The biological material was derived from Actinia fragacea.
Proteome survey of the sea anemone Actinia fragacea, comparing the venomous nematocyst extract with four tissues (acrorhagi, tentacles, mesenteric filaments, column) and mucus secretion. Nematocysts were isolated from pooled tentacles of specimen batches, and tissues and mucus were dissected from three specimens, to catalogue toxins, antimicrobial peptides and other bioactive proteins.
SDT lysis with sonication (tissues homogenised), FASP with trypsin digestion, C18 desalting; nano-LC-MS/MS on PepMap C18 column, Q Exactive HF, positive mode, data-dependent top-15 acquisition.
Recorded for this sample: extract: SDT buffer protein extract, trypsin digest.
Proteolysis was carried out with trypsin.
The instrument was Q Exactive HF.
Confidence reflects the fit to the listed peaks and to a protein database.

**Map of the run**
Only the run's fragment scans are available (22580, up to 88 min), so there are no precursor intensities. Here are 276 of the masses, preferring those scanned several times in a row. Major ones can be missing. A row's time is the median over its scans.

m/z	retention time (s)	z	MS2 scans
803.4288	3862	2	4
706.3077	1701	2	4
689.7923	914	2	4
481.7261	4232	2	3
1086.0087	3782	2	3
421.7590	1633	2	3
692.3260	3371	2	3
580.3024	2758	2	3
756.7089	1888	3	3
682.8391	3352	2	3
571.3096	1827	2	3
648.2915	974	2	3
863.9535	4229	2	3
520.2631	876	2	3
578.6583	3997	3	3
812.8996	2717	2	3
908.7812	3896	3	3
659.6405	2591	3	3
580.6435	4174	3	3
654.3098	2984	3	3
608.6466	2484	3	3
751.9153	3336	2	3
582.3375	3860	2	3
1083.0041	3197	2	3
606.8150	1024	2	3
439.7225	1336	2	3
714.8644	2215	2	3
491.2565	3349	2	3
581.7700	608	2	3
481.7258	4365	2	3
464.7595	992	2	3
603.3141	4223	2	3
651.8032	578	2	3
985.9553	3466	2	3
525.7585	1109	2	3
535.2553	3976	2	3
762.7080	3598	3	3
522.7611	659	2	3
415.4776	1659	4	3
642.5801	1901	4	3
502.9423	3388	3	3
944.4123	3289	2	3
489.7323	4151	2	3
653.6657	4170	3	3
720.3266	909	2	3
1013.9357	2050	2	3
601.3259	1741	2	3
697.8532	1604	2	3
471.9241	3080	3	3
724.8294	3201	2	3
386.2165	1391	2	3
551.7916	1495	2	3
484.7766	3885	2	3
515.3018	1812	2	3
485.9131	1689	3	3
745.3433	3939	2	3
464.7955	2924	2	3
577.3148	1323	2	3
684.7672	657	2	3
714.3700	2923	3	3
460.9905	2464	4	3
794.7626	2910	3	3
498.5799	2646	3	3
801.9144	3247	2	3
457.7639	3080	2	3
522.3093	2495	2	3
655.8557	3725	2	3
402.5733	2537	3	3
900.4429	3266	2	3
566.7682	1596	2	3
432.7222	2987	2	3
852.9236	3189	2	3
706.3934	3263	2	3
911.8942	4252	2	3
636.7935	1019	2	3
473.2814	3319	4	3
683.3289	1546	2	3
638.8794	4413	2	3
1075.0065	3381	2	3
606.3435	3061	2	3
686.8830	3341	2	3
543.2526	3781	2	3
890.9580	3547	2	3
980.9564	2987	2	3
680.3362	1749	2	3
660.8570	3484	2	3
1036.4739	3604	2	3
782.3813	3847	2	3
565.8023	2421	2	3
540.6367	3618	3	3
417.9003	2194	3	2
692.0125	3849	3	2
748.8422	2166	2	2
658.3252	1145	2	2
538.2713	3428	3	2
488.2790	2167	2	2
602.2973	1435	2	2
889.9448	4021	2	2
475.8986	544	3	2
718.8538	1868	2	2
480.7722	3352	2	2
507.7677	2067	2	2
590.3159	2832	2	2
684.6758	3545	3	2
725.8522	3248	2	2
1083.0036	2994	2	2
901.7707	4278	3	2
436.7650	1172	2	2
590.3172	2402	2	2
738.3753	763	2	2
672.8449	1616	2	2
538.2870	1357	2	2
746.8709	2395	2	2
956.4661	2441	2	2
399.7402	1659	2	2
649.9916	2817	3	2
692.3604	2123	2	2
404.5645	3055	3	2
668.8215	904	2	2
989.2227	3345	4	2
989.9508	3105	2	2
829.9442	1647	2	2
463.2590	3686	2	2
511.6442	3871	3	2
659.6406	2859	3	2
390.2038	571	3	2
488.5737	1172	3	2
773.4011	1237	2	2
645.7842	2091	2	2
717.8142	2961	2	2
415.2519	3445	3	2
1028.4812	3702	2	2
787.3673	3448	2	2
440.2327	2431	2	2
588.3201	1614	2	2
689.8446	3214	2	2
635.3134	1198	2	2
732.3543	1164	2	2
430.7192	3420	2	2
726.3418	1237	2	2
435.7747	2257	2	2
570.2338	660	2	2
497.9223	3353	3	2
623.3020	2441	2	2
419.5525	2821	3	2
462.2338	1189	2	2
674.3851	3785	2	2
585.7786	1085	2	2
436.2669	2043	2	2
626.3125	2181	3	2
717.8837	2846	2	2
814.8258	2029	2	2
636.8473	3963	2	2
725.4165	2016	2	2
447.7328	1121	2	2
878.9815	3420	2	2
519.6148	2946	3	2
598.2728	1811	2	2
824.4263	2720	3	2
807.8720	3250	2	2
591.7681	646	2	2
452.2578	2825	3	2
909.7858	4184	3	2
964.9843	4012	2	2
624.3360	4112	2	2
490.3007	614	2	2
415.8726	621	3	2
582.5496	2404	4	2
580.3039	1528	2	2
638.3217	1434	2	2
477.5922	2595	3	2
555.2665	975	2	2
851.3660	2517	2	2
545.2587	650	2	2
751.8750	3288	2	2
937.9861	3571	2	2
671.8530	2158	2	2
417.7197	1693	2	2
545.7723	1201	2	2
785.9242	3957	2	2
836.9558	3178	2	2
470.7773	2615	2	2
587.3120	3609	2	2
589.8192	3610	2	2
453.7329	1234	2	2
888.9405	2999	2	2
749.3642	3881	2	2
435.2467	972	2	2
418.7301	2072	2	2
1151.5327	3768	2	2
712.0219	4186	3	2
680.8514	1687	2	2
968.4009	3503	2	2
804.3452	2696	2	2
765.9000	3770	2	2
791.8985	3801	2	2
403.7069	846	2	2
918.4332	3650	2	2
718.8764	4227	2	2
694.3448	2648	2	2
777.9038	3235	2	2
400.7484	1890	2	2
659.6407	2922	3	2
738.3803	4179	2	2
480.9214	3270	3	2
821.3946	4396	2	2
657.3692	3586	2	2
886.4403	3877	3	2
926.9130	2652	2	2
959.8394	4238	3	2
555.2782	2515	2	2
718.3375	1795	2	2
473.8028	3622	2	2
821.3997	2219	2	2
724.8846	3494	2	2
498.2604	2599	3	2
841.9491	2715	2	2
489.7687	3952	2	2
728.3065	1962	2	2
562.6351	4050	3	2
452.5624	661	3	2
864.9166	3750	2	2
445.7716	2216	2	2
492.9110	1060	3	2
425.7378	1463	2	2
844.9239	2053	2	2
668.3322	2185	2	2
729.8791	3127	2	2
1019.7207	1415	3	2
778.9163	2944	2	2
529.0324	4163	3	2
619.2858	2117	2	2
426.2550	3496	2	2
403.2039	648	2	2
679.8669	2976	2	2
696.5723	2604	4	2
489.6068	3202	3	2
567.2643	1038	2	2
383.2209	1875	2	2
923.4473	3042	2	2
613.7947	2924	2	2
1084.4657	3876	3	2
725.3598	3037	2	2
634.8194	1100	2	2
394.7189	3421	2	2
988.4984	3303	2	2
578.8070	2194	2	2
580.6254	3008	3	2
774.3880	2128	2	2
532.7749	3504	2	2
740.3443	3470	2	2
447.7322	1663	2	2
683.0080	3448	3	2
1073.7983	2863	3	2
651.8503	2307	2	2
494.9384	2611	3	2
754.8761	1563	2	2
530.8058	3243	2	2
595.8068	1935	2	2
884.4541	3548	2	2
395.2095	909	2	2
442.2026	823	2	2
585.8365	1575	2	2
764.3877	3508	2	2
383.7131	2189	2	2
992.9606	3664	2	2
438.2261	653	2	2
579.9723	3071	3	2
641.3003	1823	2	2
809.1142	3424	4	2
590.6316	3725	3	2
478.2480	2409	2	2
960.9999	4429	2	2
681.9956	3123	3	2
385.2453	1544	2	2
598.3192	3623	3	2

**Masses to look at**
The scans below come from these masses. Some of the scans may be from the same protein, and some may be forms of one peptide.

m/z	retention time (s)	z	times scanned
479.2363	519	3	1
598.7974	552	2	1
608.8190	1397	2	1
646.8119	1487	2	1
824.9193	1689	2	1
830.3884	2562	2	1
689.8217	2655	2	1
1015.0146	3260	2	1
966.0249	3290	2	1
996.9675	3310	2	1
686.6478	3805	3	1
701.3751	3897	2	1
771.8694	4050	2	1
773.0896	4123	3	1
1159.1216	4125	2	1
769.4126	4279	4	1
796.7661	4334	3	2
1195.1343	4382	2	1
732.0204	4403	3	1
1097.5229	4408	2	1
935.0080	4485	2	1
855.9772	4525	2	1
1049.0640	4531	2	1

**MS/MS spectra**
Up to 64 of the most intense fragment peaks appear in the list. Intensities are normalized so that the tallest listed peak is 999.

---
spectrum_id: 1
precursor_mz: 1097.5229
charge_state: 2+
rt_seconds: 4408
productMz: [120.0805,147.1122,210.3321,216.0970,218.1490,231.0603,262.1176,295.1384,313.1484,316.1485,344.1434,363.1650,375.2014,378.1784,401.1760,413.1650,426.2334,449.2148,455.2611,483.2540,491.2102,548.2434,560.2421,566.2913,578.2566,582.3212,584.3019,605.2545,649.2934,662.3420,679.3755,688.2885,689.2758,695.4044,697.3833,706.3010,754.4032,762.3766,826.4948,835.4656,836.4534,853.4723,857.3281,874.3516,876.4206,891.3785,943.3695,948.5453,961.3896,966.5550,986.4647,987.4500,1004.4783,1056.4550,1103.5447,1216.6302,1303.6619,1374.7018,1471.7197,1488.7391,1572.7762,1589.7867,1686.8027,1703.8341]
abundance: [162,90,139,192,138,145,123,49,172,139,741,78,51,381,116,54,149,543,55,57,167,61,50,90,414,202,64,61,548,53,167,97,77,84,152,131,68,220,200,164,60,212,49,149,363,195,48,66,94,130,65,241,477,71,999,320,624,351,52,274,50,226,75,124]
Assigned peaks: 120.08 = immonium F; 147.11 = y1; 216.10 = internal NT; 218.15 = y2; 231.06 = b2; 262.12 = internal FN; 316.15 = a3; 344.14 = b3; 363.17 = internal FNT; 375.20 = internal LFN; 378.18 = y3; 401.18 = internal NTNA; 449.21 = y4; 455.26 = internal IVQN; 491.21 = b4; 560.24 = y5-18; 578.26 = y5; 605.25 = b5; 649.29 = y6; 688.29 = b6-18; 689.28 = b6-17; 706.30 = b6; 762.38 = y7; 874.35 = b8-17; 876.42 = y8; 891.38 = b8; 961.39 = b9-17; 986.46 = y9-18; 987.45 = y9-17; 1004.48 = y9; 1103.54 = y10; 1216.63 = y11; 1303.66 = y12; 1374.70 = y13; 1471.72 = y14-17; 1488.74 = y14; 1589.79 = y15; 1686.80 = y16-17; 1703.83 = y16
Leading candidate: DDLFNTNASIVQNLAEAC[+57.0215]AK (secure, 99%)

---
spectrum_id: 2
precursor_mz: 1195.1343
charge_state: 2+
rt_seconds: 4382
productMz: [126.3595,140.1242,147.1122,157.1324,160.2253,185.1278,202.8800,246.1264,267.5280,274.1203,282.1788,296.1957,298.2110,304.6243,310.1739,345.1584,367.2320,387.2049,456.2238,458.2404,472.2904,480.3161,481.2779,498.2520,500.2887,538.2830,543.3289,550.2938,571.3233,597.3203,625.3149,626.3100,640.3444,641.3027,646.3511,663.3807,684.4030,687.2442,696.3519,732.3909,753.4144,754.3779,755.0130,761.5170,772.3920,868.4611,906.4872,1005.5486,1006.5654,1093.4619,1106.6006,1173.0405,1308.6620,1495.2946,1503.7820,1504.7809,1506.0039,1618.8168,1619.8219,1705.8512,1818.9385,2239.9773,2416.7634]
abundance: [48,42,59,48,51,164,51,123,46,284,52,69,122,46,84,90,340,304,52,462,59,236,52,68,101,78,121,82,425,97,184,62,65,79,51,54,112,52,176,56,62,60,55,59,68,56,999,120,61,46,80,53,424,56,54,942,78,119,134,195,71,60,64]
Assigned peaks: 147.11 = y1; 157.13 = a2; 185.13 = b2; 246.13 = internal IC[+57.0215]-28; 274.12 = internal IC[+57.0215]; 282.18 = internal PIA; 298.21 = b3; 310.17 = y2; 387.20 = internal IIC[+57.0215]; 458.24 = b4; 498.25 = internal PIASE; 500.29 = internal IIC[+57.0215]I; 538.28 = y4; 543.33 = a5; 571.32 = b5; 597.32 = y11^2; 625.31 = y5; 684.40 = b6; 696.35 = y6; 868.46 = b8-17; 906.49 = y8; 1005.55 = y9; 1106.60 = y10; 1308.66 = y12; 1504.78 = y14; 1618.82 = y15; 1619.82 = y15 M+1; 1705.85 = y16; 1818.94 = y17
Leading candidate: AIIC[+57.0215]IISNPVN[+0.9840]STVPIASEVYK (probable, 95%)

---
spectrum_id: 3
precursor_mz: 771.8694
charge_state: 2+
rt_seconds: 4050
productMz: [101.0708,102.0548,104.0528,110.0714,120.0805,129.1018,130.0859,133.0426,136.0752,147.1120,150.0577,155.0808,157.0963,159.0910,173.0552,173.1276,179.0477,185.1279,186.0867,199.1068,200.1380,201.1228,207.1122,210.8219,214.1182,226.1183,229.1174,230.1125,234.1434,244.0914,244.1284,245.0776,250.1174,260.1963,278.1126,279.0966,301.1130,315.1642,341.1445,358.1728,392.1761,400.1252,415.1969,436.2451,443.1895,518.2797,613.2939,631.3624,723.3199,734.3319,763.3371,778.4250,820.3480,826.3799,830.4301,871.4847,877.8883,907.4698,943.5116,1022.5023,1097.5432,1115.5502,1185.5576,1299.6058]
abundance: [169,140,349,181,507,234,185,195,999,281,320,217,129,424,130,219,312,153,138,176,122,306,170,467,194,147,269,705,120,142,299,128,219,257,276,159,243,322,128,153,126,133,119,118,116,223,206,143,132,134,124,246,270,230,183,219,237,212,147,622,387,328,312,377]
Assigned peaks: 102.05 = immonium E; 120.08 = immonium F; 129.10 = y1-18; 130.09 = y1-17; 136.08 = immonium Y; 147.11 = y1; 226.12 = b3-18; 244.13 = b3; 260.20 = y2; 341.14 = b4-17; 358.17 = b4; 518.28 = y4; 631.36 = y5; 778.43 = y6; 907.47 = y7; 1022.50 = y8; 1185.56 = y9; 1299.61 = y10
Leading candidate: SGVNYDEFLEELK (secure, 99%)

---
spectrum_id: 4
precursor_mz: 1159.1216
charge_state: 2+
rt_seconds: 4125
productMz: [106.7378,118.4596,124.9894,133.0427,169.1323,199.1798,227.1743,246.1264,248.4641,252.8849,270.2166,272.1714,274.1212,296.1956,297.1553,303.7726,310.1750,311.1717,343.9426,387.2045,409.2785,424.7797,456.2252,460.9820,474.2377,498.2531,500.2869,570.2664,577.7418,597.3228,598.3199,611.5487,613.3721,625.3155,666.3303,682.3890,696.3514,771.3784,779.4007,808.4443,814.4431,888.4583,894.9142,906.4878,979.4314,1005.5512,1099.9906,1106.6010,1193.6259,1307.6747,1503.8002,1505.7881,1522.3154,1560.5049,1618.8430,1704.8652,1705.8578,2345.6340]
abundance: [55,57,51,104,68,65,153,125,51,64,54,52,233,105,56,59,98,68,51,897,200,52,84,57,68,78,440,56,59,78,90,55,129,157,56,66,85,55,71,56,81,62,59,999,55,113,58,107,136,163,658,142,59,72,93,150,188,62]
Relative to scan 2, the neutral mass is about 72.03 Da lighter. Shared peaks include that scan's y2, y5, y6, y8, y9, y10 and y11^2.
Assigned peaks: 133.04 = immonium C(cam); 199.18 = a2; 227.17 = b2; 246.13 = internal IC[+57.0215]-28; 274.12 = internal IC[+57.0215]; 310.18 = y2; 311.17 = internal NPV; 387.20 = b3; 474.24 = internal C[+57.0215]IIS; 498.25 = internal PIASE; 500.29 = b4; 597.32 = y11^2; 598.32 = internal PVNSTV; 613.37 = b5; 625.32 = y5; 682.39 = b6-18; 696.35 = y6; 814.44 = b7; 906.49 = y8; 1005.55 = y9; 1106.60 = y10; 1193.63 = y11; 1307.67 = y12; 1503.80 = y14; 1704.87 = y16; 1705.86 = y16 M+1
Leading candidate: IIC[+57.0215]IISNPVNSTVPIASEVYK (secure, 99%)

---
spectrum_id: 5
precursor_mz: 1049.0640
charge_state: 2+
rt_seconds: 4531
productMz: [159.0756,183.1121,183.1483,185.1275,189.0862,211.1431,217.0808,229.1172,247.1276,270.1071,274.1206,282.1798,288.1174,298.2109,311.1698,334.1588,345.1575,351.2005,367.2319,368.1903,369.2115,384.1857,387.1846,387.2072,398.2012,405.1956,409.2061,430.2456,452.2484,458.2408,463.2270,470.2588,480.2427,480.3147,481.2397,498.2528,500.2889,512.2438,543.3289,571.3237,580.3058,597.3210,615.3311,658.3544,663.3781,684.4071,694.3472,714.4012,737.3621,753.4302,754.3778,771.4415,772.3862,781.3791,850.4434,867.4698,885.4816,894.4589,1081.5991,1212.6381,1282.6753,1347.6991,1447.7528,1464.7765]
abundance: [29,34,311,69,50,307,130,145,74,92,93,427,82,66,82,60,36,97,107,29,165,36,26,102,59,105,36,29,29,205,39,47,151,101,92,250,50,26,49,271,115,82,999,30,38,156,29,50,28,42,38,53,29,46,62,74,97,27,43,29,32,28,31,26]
Against scan 2, this peptide measures about 292.14 Da lighter. Recurring here: that scan's b2, b3, b4, b5 and b6. Moved by the same mass: scan 2's y14 to 1212.64 (y12 here).
Assigned peaks: 159.08 = internal AS; 183.15 = internal PI-28; 185.13 = b2; 189.09 = internal ST; 211.14 = internal PI; 217.08 = internal SE; 229.12 = y2-18; 247.13 = y2; 270.11 = internal ASE-18; 274.12 = internal IC[+57.0215]; 282.18 = internal PIA; 288.12 = internal ASE; 298.21 = b3; 311.17 = internal NPV; 334.16 = y3; 369.21 = internal PIAS; 387.18 = y4-18; 387.21 = internal IIC[+57.0215]; 398.20 = internal SNPV; 405.20 = y4; 430.25 = a4; 458.24 = b4; 498.25 = internal PIASE; 500.29 = internal IIC[+57.0215]I; 543.33 = a5; 571.32 = b5; 597.32 = y6-18; 615.33 = y6; 684.41 = b6; 714.40 = y7; 753.43 = b7-18; 771.44 = b7; 867.47 = b8-18; 885.48 = b8; 1081.60 = b10; 1212.64 = y12; 1282.68 = b12; 1464.78 = b14-18
Leading candidate: AIIC[+57.0215]IISNPVNSTVPIASEV (secure, 99%)

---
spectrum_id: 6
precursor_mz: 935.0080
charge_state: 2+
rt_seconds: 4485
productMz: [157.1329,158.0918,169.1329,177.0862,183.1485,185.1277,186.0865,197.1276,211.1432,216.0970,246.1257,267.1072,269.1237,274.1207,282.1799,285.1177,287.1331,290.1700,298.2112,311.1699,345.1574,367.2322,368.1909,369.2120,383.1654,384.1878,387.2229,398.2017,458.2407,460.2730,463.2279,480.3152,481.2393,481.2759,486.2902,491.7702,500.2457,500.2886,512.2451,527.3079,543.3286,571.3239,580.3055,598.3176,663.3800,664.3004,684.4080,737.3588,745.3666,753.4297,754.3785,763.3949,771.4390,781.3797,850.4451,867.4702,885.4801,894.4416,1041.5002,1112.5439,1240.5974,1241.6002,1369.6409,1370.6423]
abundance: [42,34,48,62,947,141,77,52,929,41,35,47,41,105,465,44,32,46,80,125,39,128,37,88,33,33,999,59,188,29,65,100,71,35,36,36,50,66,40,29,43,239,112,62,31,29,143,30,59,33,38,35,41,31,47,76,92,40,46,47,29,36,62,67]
Against scan 5, this peptide measures about 228.11 Da lighter. The peaks in common include that scan's b2, b3, b4, b5, b6, b7 and b8. Moved by the same mass: that scan's y4 to 177.09 (y2 here), y6 to 387.22 (y4 here), y7 to 486.29 (y5 here).
Assigned peaks: 157.13 = a2; 177.09 = y2; 185.13 = b2; 282.18 = internal PIA; 290.17 = y3; 298.21 = b3; 311.17 = internal NPV; 369.21 = y4-18; 387.22 = y4; 398.20 = internal SNPV; 458.24 = b4; 486.29 = y5; 500.29 = internal IIC[+57.0215]I; 543.33 = a5; 571.32 = b5; 598.32 = internal PVNSTV; 684.41 = b6; 753.43 = b7-18; 771.44 = b7; 867.47 = b8-18; 885.48 = b8
Leading candidate: AIIC[+57.0215]IISNPVNSTVPIAS (secure, 99%)

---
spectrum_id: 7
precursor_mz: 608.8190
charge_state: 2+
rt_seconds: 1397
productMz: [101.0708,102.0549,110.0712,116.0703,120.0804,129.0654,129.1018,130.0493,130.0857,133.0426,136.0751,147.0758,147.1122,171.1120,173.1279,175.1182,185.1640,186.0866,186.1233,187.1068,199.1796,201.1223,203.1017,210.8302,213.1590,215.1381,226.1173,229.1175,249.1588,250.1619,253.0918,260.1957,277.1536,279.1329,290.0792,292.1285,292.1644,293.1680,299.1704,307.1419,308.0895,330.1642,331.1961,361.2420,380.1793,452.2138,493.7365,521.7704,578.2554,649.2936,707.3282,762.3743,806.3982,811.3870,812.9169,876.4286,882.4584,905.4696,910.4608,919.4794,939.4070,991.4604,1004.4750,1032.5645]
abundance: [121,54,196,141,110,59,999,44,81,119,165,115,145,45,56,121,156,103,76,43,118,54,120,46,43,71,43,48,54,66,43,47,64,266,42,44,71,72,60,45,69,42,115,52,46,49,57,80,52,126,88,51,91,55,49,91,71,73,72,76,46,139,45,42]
Against scan 1, this peptide measures about 977.41 Da lighter. Shared peaks include that scan's y1, y5, y6, y7, y8 and y9.
Assigned peaks: 101.07 = immonium Q; 102.05 = immonium E; 129.10 = y1-18; 130.09 = y1-17; 133.04 = immonium C(cam); 147.11 = y1; 185.16 = a2; 201.12 = y2-17; 213.16 = b2; 493.74 = y9-18^2; 578.26 = y5; 649.29 = y6; 762.37 = y7; 876.43 = y8; 1004.48 = y9
Leading candidate: IVQNLAEAC[+57.0215]AK (probable, 90%)

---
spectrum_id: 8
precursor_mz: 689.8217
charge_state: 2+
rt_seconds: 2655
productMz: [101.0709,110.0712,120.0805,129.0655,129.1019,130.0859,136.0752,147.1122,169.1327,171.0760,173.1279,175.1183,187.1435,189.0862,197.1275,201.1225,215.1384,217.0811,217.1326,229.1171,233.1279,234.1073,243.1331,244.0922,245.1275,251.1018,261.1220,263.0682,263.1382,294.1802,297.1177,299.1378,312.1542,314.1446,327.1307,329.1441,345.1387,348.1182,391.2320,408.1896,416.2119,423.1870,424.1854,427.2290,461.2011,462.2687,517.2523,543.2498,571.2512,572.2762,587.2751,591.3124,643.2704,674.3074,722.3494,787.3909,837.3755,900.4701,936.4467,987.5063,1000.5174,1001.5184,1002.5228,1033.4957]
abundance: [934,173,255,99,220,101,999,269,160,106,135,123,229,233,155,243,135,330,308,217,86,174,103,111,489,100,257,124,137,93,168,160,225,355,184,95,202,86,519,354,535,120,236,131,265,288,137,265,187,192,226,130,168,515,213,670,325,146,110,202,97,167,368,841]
Assigned peaks: 101.07 = immonium Q; 120.08 = immonium F; 129.10 = y1-18; 130.09 = y1-17; 147.11 = y1; 189.09 = a2; 217.08 = b2; 294.18 = y2; 312.15 = internal PVD; 327.13 = b3-18; 345.14 = b3; 391.23 = y3; 424.19 = b4-18; 462.27 = y4; 517.25 = y9^2; 572.28 = y10-18^2; 591.31 = y5; 643.27 = internal PVDMEA; 722.35 = y6; 837.38 = y7; 936.45 = y8; 1033.50 = y9
Leading candidate: TDQPVDMEAPFK with an M+1 precursor (secure, 99%)

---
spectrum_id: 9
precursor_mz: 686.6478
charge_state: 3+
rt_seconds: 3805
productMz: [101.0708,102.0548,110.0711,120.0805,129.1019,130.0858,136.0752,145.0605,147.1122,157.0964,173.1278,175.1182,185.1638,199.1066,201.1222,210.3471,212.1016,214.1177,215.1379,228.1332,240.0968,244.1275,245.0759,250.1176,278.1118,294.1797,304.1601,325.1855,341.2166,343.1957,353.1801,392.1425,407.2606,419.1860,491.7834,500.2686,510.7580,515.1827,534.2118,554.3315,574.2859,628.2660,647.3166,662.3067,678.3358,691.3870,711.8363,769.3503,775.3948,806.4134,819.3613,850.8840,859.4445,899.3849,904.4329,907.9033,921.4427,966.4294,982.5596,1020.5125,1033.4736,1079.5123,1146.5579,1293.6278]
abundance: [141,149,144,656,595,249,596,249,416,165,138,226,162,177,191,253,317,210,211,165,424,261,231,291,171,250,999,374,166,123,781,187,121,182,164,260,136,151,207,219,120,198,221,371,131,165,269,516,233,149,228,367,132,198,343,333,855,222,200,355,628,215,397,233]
Relative to scan 3, this peptide measures about 515.20 Da heavier. Recurring here: scan 3's b3. Moved by the same mass: that scan's y1 to 662.31 (y5 here), y2 to 775.39 (y6 here), y4 to 1033.47 (y8 here), y5 to 1146.56 (y9 here), y6 to 1293.63 (y10 here).
Assigned peaks: 102.05 = immonium E; 120.08 = immonium F; 129.10 = internal GV-28; 136.08 = immonium Y; 145.06 = b2; 157.10 = internal GV; 175.12 = y1; 214.12 = internal VN; 244.13 = b3; 245.08 = internal DE; 250.12 = internal NY-28; 278.11 = internal NY; 304.16 = y2; 392.14 = internal DEF; 419.19 = y3; 500.27 = internal EELK; 534.21 = y4; 647.32 = y10^2; 662.31 = y5; 711.84 = y11^2; 769.35 = y12^2; 775.39 = y6; 850.88 = y13^2; 899.38 = y14-17^2; 904.43 = y7; 907.90 = y14^2; 1033.47 = y8; 1146.56 = y9; 1293.63 = y10
Leading candidate: SGVNYDEFLEELKDDER (secure, 99%)

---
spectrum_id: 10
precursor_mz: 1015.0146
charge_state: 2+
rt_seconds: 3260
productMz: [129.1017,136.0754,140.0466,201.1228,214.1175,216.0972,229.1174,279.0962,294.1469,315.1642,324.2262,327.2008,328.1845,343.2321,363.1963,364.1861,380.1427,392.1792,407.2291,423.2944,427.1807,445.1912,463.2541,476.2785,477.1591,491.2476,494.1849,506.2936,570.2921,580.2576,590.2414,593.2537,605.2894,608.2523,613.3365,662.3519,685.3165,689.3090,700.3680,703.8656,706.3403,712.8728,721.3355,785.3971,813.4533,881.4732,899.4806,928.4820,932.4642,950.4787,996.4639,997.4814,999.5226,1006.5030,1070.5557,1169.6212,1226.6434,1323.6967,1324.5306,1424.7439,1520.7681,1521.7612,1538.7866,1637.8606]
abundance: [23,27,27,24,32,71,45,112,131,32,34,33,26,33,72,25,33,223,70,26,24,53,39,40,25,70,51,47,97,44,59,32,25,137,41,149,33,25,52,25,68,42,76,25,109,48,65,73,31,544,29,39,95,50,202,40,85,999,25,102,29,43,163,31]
Assigned peaks: 136.08 = immonium Y; 201.12 = internal LS; 214.12 = internal VN; 216.10 = internal NT; 229.12 = internal DI; 279.10 = b2; 315.16 = internal VNT; 327.20 = internal IVN; 328.18 = internal DIV; 363.20 = y3; 364.19 = a3; 392.18 = b3; 463.25 = a4; 476.28 = y4; 491.25 = b4; 605.29 = b5; 613.34 = y5; 662.35 = y13^2; 689.31 = b6-17; 700.37 = y6; 703.87 = y14-18^2; 706.34 = b6; 712.87 = y14^2; 813.45 = y7; 928.48 = y8; 999.52 = y9; 1006.50 = prec-17^2; 1070.56 = y10; 1169.62 = y11; 1226.64 = y12; 1323.70 = y13; 1424.74 = y14; 1520.77 = y15-18; 1521.76 = y15-17; 1538.79 = y15; 1637.86 = y16
Leading candidate: YDIVNTPGVAADLSHISTR (probable, 90%)

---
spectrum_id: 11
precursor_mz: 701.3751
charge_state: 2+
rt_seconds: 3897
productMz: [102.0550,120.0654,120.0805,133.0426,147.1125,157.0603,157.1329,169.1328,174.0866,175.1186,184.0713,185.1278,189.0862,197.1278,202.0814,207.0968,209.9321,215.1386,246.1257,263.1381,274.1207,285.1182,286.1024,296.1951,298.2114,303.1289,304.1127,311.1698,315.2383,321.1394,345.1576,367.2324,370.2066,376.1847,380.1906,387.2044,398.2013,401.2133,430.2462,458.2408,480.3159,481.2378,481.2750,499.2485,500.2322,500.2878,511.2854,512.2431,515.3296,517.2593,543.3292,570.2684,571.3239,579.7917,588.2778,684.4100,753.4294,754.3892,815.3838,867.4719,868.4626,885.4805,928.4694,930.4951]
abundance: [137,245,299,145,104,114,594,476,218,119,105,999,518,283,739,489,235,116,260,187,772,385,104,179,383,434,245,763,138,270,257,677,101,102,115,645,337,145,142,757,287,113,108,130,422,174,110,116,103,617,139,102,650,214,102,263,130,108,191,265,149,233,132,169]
Relative to scan 6, this peptide measures about 467.27 Da lighter. Shared peaks include scan 6's b2, b3, b4, b5, b6 and b8.
Assigned peaks: 102.06 = y1-18; 120.07 = y1; 133.04 = immonium C(cam); 157.13 = a2; 169.13 = internal PV-28; 174.09 = internal SN-28; 184.07 = internal SN-18; 185.13 = b2; 189.09 = y2-18; 197.13 = internal PV; 202.08 = internal SN; 207.10 = y2; 246.13 = internal IC[+57.0215]-28; 274.12 = internal IC[+57.0215]; 298.21 = b3; 303.13 = y3-18; 304.11 = y3-17; 311.17 = internal NPV; 321.14 = y3; 387.20 = internal IIC[+57.0215]; 398.20 = internal SNPV; 430.25 = a4; 458.24 = b4; 499.25 = y5-18; 500.23 = y5-17; 500.29 = internal IIC[+57.0215]I; 517.26 = y5; 543.33 = a5; 571.32 = b5; 684.41 = b6; 753.43 = b7-18; 867.47 = b8-18; 868.46 = b8-17; 885.48 = b8
Leading candidate: AIIC[+57.0215]IISNPVNST (secure, 99%)

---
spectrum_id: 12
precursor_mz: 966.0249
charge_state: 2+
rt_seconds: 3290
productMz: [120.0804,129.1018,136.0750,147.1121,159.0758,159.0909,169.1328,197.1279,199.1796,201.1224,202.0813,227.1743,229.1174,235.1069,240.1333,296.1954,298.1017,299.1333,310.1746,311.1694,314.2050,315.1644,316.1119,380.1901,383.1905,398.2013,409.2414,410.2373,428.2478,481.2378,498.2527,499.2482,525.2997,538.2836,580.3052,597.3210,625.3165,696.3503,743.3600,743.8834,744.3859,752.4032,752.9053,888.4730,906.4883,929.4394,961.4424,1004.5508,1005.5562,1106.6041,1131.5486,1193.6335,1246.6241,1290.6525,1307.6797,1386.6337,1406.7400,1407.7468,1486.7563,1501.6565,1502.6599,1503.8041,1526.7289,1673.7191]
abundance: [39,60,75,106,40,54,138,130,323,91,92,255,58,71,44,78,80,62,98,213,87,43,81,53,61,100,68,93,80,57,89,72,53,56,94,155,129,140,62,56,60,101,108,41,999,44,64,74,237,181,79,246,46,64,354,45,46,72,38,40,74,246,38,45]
Compared with scan 4, this peptide measures about 386.19 Da lighter. Shared peaks include scan 4's y6, y8, y9, y10, y11, y11^2, y12 and y14. Shifted by that mass: scan 4's b7 to 428.25 (b4 here).
Assigned peaks: 129.10 = y1-18; 136.08 = immonium Y; 147.11 = y1; 159.08 = internal AS; 169.13 = internal PV-28; 197.13 = internal PV; 199.18 = a2; 201.12 = internal IS; 202.08 = internal SN; 227.17 = b2; 229.12 = internal EV; 296.20 = b3-18; 299.13 = internal SNP; 310.17 = y2; 311.17 = internal NPV; 314.21 = b3; 315.16 = internal ISN; 398.20 = internal SNPV; 409.24 = y3; 410.24 = b4-18; 428.25 = b4; 498.25 = internal PIASE; 499.25 = internal PVNST; 525.30 = b5; 538.28 = y4; 597.32 = y11^2; 625.32 = y5; 696.35 = y6; 743.88 = y14-17^2; 744.39 = y14-17^2 M+1; 752.40 = y14^2; 752.91 = y14^2 M+1; 888.47 = y8-18; 906.49 = y8; 1005.56 = y9; 1106.60 = y10; 1193.63 = y11; 1290.65 = y12-17; 1307.68 = y12; 1406.74 = y13; 1407.75 = y13 M+1; 1503.80 = y14
Leading candidate: IISNPVNSTVPIASEVYK (secure, 99%)

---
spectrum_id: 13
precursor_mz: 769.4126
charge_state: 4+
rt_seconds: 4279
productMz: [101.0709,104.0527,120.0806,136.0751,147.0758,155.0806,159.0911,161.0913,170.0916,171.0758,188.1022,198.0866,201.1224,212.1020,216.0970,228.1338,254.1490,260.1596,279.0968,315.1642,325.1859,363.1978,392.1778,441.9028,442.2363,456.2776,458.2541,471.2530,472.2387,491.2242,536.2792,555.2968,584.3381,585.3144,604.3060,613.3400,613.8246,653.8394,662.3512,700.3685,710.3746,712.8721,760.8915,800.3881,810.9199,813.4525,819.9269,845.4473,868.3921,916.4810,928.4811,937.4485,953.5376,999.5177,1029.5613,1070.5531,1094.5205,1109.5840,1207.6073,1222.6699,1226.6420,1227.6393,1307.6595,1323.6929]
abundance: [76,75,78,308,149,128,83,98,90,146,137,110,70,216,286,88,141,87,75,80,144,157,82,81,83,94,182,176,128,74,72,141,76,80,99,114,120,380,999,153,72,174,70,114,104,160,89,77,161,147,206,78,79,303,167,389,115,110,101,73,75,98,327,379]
Against scan 10, this peptide measures about 1045.61 Da heavier. Shared peaks include that scan's y7, y8, y9, y10, y12, y13, y13^2 and y14^2.
Assigned peaks: 101.07 = a1; 136.08 = immonium Y; 155.08 = internal PG; 188.10 = a2; 198.09 = b2-18; 201.12 = internal LS; 216.10 = b2; 228.13 = internal GVA; 254.15 = internal PGV; 279.10 = internal YD; 315.16 = internal VNT; 325.19 = internal PGVA; 363.20 = y3; 392.18 = internal LYD; 441.90 = y13^3; 442.24 = y13^3 M+1; 458.25 = b9-18^2; 585.31 = y11^2; 613.34 = y5; 613.82 = y12^2; 653.84 = b12-18^2; 662.35 = y13^2; 700.37 = y6; 710.37 = b13-18^2; 712.87 = y14^2; 760.89 = y15-18^2; 810.92 = y16-17^2; 813.45 = y7; 845.45 = b8-17; 916.48 = b9-17; 928.48 = y8; 999.52 = y9; 1029.56 = b10-17; 1070.55 = y10; 1226.64 = y12; 1227.64 = y12 M+1; 1307.66 = b12-17; 1323.69 = y13
Leading candidate: QSPLVSHLALYDIVNTPGVAADLSHISTR (probable, 90%)

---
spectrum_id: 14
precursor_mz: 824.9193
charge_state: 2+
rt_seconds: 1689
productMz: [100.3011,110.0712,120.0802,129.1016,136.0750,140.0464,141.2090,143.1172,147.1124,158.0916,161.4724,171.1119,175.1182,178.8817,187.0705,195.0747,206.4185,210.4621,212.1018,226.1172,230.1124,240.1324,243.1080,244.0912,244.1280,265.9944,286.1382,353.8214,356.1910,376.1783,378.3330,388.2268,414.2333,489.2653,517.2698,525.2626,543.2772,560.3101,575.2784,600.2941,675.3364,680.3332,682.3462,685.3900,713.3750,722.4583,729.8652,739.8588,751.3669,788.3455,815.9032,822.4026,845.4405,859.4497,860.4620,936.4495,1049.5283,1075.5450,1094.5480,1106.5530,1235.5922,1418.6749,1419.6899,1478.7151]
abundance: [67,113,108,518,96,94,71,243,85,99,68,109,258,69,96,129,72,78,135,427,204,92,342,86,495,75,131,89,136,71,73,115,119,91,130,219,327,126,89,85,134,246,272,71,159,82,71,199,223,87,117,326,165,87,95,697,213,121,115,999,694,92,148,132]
Assigned peaks: 136.08 = immonium Y; 143.12 = a2; 158.09 = y1-17; 171.11 = b2; 175.12 = y1; 187.07 = internal EG; 244.09 = internal EN; 244.13 = internal DK; 286.14 = b3; 356.19 = internal GLNA; 388.23 = y3; 414.23 = b4; 517.27 = y4; 525.26 = y9^2; 543.28 = b5; 600.29 = b6; 680.33 = y5; 682.35 = y12^2; 713.38 = b7; 739.86 = y13^2; 751.37 = y6; 815.90 = prec-18^2; 822.40 = y7; 936.45 = y8; 1049.53 = y9; 1106.55 = y10; 1235.59 = y11; 1478.72 = y13
Leading candidate: AVDKEGLNAAYENVR (secure, 99%)

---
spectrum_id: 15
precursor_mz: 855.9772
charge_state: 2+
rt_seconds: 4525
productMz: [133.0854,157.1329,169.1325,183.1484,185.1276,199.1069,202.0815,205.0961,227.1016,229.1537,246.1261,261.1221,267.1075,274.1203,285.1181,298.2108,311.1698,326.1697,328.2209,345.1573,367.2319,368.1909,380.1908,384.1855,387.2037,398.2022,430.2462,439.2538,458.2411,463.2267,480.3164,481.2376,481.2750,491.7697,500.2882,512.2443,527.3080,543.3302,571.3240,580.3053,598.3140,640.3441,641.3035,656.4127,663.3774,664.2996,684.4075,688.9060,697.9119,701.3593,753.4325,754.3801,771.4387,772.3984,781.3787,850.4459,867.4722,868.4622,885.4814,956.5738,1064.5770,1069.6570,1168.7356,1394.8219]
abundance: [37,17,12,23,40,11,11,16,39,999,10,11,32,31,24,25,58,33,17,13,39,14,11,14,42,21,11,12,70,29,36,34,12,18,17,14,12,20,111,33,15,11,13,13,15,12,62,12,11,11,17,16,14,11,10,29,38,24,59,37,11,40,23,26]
Relative to scan 6, this peptide measures about 158.06 Da lighter. The peaks in common include scan 6's b2, b3, b4, b5, b6, b7 and b8. Moved by the same mass: that scan's y5 to 328.22 (y3 here).
Assigned peaks: 157.13 = a2; 185.13 = b2; 202.08 = internal SN; 229.15 = y2; 246.13 = internal IC[+57.0215]-28; 274.12 = internal IC[+57.0215]; 298.21 = b3; 311.17 = internal NPV; 328.22 = y3; 387.20 = internal IIC[+57.0215]; 398.20 = internal SNPV; 430.25 = a4; 458.24 = b4; 500.29 = internal IIC[+57.0215]I; 543.33 = a5; 571.32 = b5; 598.31 = internal PVNSTV; 656.41 = a6; 684.41 = b6; 753.43 = b7-18; 771.44 = b7; 867.47 = b8-18; 868.46 = b8-17; 885.48 = b8; 1064.58 = b10-17
Leading candidate: AIIC[+57.0215]IISNPVNSTVPI (secure, 99%)

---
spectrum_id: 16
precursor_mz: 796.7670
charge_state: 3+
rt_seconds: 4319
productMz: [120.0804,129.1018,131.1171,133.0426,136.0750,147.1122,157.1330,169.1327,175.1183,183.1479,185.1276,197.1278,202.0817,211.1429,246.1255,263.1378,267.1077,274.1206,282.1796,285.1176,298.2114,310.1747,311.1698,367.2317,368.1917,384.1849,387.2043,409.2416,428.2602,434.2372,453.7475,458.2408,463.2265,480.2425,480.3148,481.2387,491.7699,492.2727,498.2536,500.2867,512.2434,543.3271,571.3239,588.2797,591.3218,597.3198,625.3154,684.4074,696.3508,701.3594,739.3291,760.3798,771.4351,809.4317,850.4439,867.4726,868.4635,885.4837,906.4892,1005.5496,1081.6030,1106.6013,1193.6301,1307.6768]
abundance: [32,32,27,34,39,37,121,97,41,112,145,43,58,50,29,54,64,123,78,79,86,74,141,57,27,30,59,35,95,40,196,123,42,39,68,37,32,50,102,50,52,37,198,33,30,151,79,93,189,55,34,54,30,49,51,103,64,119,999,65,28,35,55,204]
Against scan 2, the neutral mass is about 0.97 Da lighter. Shared peaks include scan 2's y1, y2, y5, y6, y8, y9, y10 and y11^2. Shifted by that mass: scan 2's y12 to 1307.68.
Assigned peaks: 129.10 = y1-18; 133.04 = immonium C(cam); 136.08 = immonium Y; 147.11 = y1; 157.13 = a2; 169.13 = internal PV-28; 183.15 = internal PI-28; 185.13 = b2; 197.13 = internal PV; 202.08 = internal SN; 211.14 = internal PI; 246.13 = internal IC[+57.0215]-28; 263.14 = internal VY; 274.12 = internal IC[+57.0215]; 282.18 = internal PIA; 298.21 = b3; 310.17 = y2; 311.17 = internal NPV; 387.20 = internal IIC[+57.0215]; 409.24 = y3; 453.75 = y8^2; 458.24 = b4; 498.25 = internal PIASE; 500.29 = internal IIC[+57.0215]I; 543.33 = a5; 571.32 = b5; 597.32 = y11^2; 625.32 = y5; 684.41 = b6; 696.35 = y6; 771.44 = b7; 809.43 = y7; 867.47 = b8-18; 868.46 = b8-17; 885.48 = b8; 906.49 = y8; 1005.55 = y9; 1081.60 = b10; 1106.60 = y10; 1193.63 = y11; 1307.68 = y12
Leading candidate: AIIC[+57.0215]IISNPVNSTVPIASEVYK (secure, 99%)

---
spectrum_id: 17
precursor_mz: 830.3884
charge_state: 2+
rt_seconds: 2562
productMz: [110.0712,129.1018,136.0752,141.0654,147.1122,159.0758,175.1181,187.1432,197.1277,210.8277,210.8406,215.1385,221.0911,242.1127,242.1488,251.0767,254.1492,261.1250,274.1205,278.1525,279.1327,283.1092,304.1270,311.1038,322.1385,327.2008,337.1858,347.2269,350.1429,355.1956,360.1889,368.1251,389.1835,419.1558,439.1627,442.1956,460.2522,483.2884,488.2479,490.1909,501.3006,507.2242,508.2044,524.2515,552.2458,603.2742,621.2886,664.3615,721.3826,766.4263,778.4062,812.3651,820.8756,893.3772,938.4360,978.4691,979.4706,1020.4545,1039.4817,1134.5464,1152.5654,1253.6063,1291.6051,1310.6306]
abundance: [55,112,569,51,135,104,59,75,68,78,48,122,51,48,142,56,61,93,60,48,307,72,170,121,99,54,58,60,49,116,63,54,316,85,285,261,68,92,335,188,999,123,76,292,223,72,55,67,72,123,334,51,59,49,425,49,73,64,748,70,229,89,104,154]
Assigned peaks: 129.10 = y1-18; 136.08 = immonium Y; 147.11 = y1; 159.08 = a2; 187.14 = internal TL-28; 197.13 = internal TL-18; 215.14 = internal TL; 221.09 = internal YG; 242.11 = internal PGS; 322.14 = a3; 347.23 = y3; 355.20 = internal PGSI; 483.29 = y5-18; 490.19 = b5-18; 501.30 = y5; 508.20 = b5; 603.27 = b6-18; 621.29 = b6; 664.36 = y6; 721.38 = y7; 778.41 = y8; 938.44 = y9; 1039.48 = y10; 1134.55 = y11-18; 1152.57 = y11; 1253.61 = y12; 1310.63 = y13
Leading candidate: ADYGTLTC[+57.0215]GGYPGSIK (secure, 99%)

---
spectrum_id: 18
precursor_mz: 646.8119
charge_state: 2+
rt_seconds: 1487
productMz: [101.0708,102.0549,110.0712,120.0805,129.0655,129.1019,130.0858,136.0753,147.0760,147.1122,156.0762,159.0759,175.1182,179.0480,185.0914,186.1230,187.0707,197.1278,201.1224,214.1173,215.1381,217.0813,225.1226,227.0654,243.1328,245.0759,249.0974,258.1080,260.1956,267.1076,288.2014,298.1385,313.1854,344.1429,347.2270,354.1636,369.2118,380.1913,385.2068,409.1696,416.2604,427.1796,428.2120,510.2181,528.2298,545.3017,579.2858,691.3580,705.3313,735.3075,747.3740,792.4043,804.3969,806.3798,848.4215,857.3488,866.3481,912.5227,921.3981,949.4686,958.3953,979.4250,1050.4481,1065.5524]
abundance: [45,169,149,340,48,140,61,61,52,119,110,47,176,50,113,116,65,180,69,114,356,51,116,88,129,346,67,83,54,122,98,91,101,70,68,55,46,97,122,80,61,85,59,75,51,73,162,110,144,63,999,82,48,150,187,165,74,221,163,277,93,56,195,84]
Assigned peaks: 102.05 = a1; 129.10 = y1-18; 130.09 = y1-17; 147.11 = y1; 215.14 = a2; 225.12 = b2-18; 243.13 = b2; 354.16 = b3-18; 691.36 = y7; 792.40 = y8
Leading candidate: ELEETGTSLADK (favoured, 75%) / NVVIMGGNC[+57.0215]EAK with an M+1 precursor (outside chance, 5%) / something else (outside chance, 20%)

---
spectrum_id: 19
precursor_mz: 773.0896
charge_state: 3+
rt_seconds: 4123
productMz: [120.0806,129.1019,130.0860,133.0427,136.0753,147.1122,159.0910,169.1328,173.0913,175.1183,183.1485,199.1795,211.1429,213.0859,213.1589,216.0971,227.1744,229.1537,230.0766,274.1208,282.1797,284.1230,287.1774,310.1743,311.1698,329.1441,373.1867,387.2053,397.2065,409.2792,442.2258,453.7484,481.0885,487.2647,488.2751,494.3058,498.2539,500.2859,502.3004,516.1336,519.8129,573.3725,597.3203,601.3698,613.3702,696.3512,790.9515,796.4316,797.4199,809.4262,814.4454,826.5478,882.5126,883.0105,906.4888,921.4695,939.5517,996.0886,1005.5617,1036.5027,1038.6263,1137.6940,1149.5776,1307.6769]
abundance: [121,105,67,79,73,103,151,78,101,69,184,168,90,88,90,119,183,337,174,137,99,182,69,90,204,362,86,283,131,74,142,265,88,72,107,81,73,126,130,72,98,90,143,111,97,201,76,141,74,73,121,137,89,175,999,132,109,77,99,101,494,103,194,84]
The same neutral mass as scan 4, in a different charge state and at about the same time. The peaks in common include that scan's b5, b7, y2, y6, y8, y9, y11^2 and y12.
Assigned peaks: 129.10 = y1-18; 130.09 = y1-17; 133.04 = immonium C(cam); 136.08 = immonium Y; 147.11 = y1; 199.18 = a2; 227.17 = b2; 282.18 = internal PIA; 310.17 = y2; 311.17 = internal NPV; 387.21 = b3; 453.75 = y8^2; 498.25 = internal PIASE; 500.29 = b4; 597.32 = y11^2; 613.37 = b5; 696.35 = y6; 796.43 = b7-18; 797.42 = b7-17; 814.45 = b7; 906.49 = y8; 1005.56 = y9; 1307.68 = y12
Leading candidate: IIC[+57.0215]IISNPVNSTVPIASEVYK (secure, 99%)

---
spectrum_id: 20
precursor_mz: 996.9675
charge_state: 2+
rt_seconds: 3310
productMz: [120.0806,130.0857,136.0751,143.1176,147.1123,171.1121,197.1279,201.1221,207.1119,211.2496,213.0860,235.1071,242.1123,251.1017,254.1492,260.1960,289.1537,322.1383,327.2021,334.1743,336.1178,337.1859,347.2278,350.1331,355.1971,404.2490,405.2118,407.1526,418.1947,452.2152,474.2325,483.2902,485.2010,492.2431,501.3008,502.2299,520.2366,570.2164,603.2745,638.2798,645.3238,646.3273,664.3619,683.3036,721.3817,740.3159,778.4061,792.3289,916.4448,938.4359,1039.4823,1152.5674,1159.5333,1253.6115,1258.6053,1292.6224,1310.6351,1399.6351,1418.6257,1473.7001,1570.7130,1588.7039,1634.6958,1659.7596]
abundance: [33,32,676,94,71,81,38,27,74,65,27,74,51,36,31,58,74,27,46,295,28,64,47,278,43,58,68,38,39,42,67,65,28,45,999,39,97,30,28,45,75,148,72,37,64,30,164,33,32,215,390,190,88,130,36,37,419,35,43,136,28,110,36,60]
Against scan 17, the neutral mass is about 333.16 Da heavier. Shared peaks include that scan's y6, y7, y8, y9, y10, y11, y12 and y13.
Assigned peaks: 130.09 = y1-17; 136.08 = immonium Y; 143.12 = a2; 147.11 = y1; 171.11 = b2; 201.12 = internal SI; 207.11 = internal YA-28; 235.11 = internal YA; 242.11 = internal PGS; 260.20 = y2; 322.14 = internal YGT; 334.17 = b3; 336.12 = internal DYG; 347.23 = y3; 350.13 = internal YAD; 355.20 = internal PGSI; 404.25 = y4; 405.21 = b4; 407.15 = internal ADYG; 483.29 = y5-18; 492.24 = a5; 501.30 = y5; 502.23 = b5-18; 520.24 = b5; 664.36 = y6; 683.30 = b6; 721.38 = y7; 740.32 = b7; 778.41 = y8; 938.44 = y9; 1039.48 = y10; 1152.57 = y11; 1253.61 = y12; 1292.62 = y13-18; 1310.64 = y13; 1473.70 = y14; 1570.71 = y15-18; 1659.76 = y16
Leading candidate: GIYADYGTLTC[+57.0215]GGYPGSIK (secure, 99%)

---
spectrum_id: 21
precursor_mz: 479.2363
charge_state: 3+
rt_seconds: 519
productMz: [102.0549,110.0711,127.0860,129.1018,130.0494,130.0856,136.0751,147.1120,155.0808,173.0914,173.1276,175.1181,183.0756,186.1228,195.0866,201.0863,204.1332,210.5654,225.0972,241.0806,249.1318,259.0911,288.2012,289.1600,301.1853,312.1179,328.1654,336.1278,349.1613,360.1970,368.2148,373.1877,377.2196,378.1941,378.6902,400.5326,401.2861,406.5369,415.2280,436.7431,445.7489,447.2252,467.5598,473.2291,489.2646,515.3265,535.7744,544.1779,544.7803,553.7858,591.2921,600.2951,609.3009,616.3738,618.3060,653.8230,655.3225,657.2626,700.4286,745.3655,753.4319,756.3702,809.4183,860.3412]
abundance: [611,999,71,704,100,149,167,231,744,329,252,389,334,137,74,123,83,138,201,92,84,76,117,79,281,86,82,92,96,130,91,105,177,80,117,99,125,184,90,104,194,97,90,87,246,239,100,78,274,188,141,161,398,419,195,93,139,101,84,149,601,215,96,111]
Assigned peaks: 102.05 = a1; 110.07 = immonium H; 173.09 = a2; 175.12 = y1; 183.08 = b2-18; 201.09 = b2; 225.10 = internal SH; 241.08 = internal EE-18; 259.09 = internal EE; 288.20 = y2; 312.12 = b3-18; 368.21 = y6-18^2; 377.22 = y6^2; 401.29 = y3; 436.74 = y7-18^2; 445.75 = y7^2; 473.23 = prec-18^3; 489.26 = y8^2; 515.33 = y4; 544.78 = y9-18^2; 553.79 = y9^2; 609.30 = y10-18^2; 616.37 = y5; 618.31 = y10^2; 653.82 = y11^2; 753.43 = y6
Leading candidate: EAEESHHTNIIR (secure, 99%)

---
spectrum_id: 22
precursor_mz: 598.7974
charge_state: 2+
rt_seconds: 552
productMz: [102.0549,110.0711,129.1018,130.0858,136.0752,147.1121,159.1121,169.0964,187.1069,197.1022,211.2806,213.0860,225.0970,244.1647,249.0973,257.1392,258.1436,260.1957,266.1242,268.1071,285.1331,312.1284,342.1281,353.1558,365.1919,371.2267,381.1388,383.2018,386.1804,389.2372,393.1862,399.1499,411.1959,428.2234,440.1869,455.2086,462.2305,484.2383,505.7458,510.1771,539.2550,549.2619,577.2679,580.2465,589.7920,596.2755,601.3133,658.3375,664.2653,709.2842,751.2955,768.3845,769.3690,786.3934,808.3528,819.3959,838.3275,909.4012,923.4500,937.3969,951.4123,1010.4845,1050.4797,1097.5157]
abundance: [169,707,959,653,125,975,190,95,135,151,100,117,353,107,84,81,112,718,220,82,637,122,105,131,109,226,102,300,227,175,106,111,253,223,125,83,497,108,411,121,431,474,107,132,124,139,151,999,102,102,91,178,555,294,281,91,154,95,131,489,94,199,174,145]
Assigned peaks: 102.05 = immonium E; 110.07 = immonium H; 129.10 = y1-18; 130.09 = y1-17; 147.11 = y1; 159.11 = a2; 169.10 = b2-18; 187.11 = b2; 197.10 = internal SH-28; 213.09 = internal PD; 225.10 = internal SH; 260.20 = y2; 266.12 = internal HQ; 312.13 = internal SSH; 342.13 = internal PDE; 353.16 = internal SHQ; 371.23 = y3-18; 383.20 = a4; 389.24 = y3; 393.19 = b4-18; 399.15 = internal GPDE; 411.20 = b4; 440.19 = internal SSHQ; 455.21 = internal PDEL; 462.23 = y8^2; 505.75 = y9^2; 539.26 = b5; 549.26 = y10^2; 589.79 = prec-18^2; 596.28 = b6; 601.31 = y5; 658.34 = y6; 768.38 = y7-18; 769.37 = y7-17; 786.39 = y7; 808.35 = b8; 909.40 = a9; 923.45 = y8; 937.40 = b9; 1010.48 = y9; 1050.48 = b10; 1097.52 = y10
Leading candidate: VSSHQGPDELK (secure, 99%)

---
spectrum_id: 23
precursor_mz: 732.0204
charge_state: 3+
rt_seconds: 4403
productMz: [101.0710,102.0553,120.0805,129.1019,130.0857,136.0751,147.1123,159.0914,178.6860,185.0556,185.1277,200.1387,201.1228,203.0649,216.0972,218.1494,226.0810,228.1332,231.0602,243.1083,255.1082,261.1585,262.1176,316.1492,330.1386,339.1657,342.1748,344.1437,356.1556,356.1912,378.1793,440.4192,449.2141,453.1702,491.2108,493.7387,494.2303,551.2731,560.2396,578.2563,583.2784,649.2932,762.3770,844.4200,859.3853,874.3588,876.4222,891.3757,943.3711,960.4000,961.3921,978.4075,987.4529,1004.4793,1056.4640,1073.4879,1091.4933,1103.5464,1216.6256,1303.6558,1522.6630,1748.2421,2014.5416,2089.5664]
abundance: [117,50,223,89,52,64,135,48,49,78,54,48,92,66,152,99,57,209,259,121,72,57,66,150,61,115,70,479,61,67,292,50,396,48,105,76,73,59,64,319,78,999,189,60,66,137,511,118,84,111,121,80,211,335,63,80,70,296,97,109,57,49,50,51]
The same neutral mass as scan 1, in a different charge state and at about the same time. The peaks in common include scan 1's y5, y6, y7, y8, y9, y10, y11 and y12.
Assigned peaks: 101.07 = immonium Q; 102.06 = immonium E; 120.08 = immonium F; 129.10 = y1-18; 130.09 = y1-17; 147.11 = y1; 185.13 = internal LA; 200.14 = y2-18; 201.12 = y2-17; 203.06 = a2; 216.10 = internal NT; 218.15 = y2; 228.13 = internal VQ; 231.06 = b2; 243.11 = internal QN; 261.16 = internal LF; 262.12 = internal FN; 316.15 = a3; 330.14 = internal NTN; 342.17 = internal VQN; 344.14 = b3; 356.19 = internal QNL; 378.18 = y3; 449.21 = y4; 491.21 = b4; 493.74 = y9-18^2; 494.23 = y9-17^2; 560.24 = y5-18; 578.26 = y5; 649.29 = y6; 762.38 = y7; 859.39 = y8-17; 874.36 = b8-17; 876.42 = y8; 891.38 = b8; 960.40 = b9-18; 961.39 = b9-17; 978.41 = b9; 987.45 = y9-17; 1004.48 = y9; 1073.49 = b10-18; 1091.49 = b10; 1103.55 = y10; 1216.63 = y11; 1303.66 = y12
Leading candidate: DDLFNTNASIVQNLAEAC[+57.0215]AK (secure, 99%)

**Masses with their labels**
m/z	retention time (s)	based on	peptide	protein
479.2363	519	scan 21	EAEESHHTNIIR	Nucleoprotein TPR-like (A0A6P8HFI8)
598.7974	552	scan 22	VSSHQGPDELK	Malate dehydrogenase (A0A6P8H4G2)
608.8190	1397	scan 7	IVQNLAEAC[+57.0215]AK	Malate dehydrogenase (A0A6P8H4G2)
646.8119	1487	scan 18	ELEETGTSLADK (uncertain)	Nucleoprotein TPR-like (A0A6P8HFI8), if the peptide is right
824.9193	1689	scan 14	AVDKEGLNAAYENVR	Coactosin-like protein (A0A6P8HC14)
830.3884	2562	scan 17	ADYGTLTC[+57.0215]GGYPGSIK	Alpha-galactosidase (A0A6P8I8V6)
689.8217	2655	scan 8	TDQPVDMEAPFK with an M+1 precursor	Alpha-galactosidase (A0A6P8I8V6)
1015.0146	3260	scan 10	YDIVNTPGVAADLSHISTR	Malate dehydrogenase (A0A6P8H4G2)
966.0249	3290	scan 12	IISNPVNSTVPIASEVYK	Malate dehydrogenase (A0A6P8H4G2)
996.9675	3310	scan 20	GIYADYGTLTC[+57.0215]GGYPGSIK	Alpha-galactosidase (A0A6P8I8V6)
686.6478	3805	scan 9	SGVNYDEFLEELKDDER	Coactosin-like protein (A0A6P8HC14)
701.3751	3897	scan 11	AIIC[+57.0215]IISNPVNST	Malate dehydrogenase (A0A6P8H4G2)
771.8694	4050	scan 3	SGVNYDEFLEELK	Coactosin-like protein (A0A6P8HC14)
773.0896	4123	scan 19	IIC[+57.0215]IISNPVNSTVPIASEVYK	Malate dehydrogenase (A0A6P8H4G2)
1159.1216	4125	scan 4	IIC[+57.0215]IISNPVNSTVPIASEVYK	Malate dehydrogenase (A0A6P8H4G2)
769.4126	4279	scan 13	QSPLVSHLALYDIVNTPGVAADLSHISTR	Malate dehydrogenase (A0A6P8H4G2)
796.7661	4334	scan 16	AIIC[+57.0215]IISNPVNSTVPIASEVYK	Malate dehydrogenase (A0A6P8H4G2)
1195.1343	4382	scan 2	AIIC[+57.0215]IISNPVN[+0.9840]STVPIASEVYK	Malate dehydrogenase (A0A6P8H4G2)
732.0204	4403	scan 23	DDLFNTNASIVQNLAEAC[+57.0215]AK	Malate dehydrogenase (A0A6P8H4G2)
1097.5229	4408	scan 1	DDLFNTNASIVQNLAEAC[+57.0215]AK	Malate dehydrogenase (A0A6P8H4G2)
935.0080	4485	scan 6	AIIC[+57.0215]IISNPVNSTVPIAS	Malate dehydrogenase (A0A6P8H4G2)
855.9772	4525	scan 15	AIIC[+57.0215]IISNPVNSTVPI	Malate dehydrogenase (A0A6P8H4G2)
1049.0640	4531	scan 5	AIIC[+57.0215]IISNPVNSTVPIASEV	Malate dehydrogenase (A0A6P8H4G2)

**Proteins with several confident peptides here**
- Scans 1, 2, 4, 5, 6, 7, 10, 11, 12, 13, 15, 16, 19, 22 and 23: 12 peptides of Malate dehydrogenase (LOC116287870, A0A6P8H4G2, Actinia tenebrosa). These scans cover residues 51-79, 82-92, 116-135 and 140-161 of its 341 residues.
- Scans 3, 9 and 14: 3 peptides of Coactosin-like protein (LOC116289870, A0A6P8HC14, Actinia tenebrosa). These scans cover residues 3-17 and 41-57 of its 142 residues.
- Scans 8, 17 and 20: 3 peptides of Alpha-galactosidase (LOC116299921, A0A6P8I8V6, Actinia tenebrosa). These scans cover residues 127-145 and 353-364 of its 409 residues.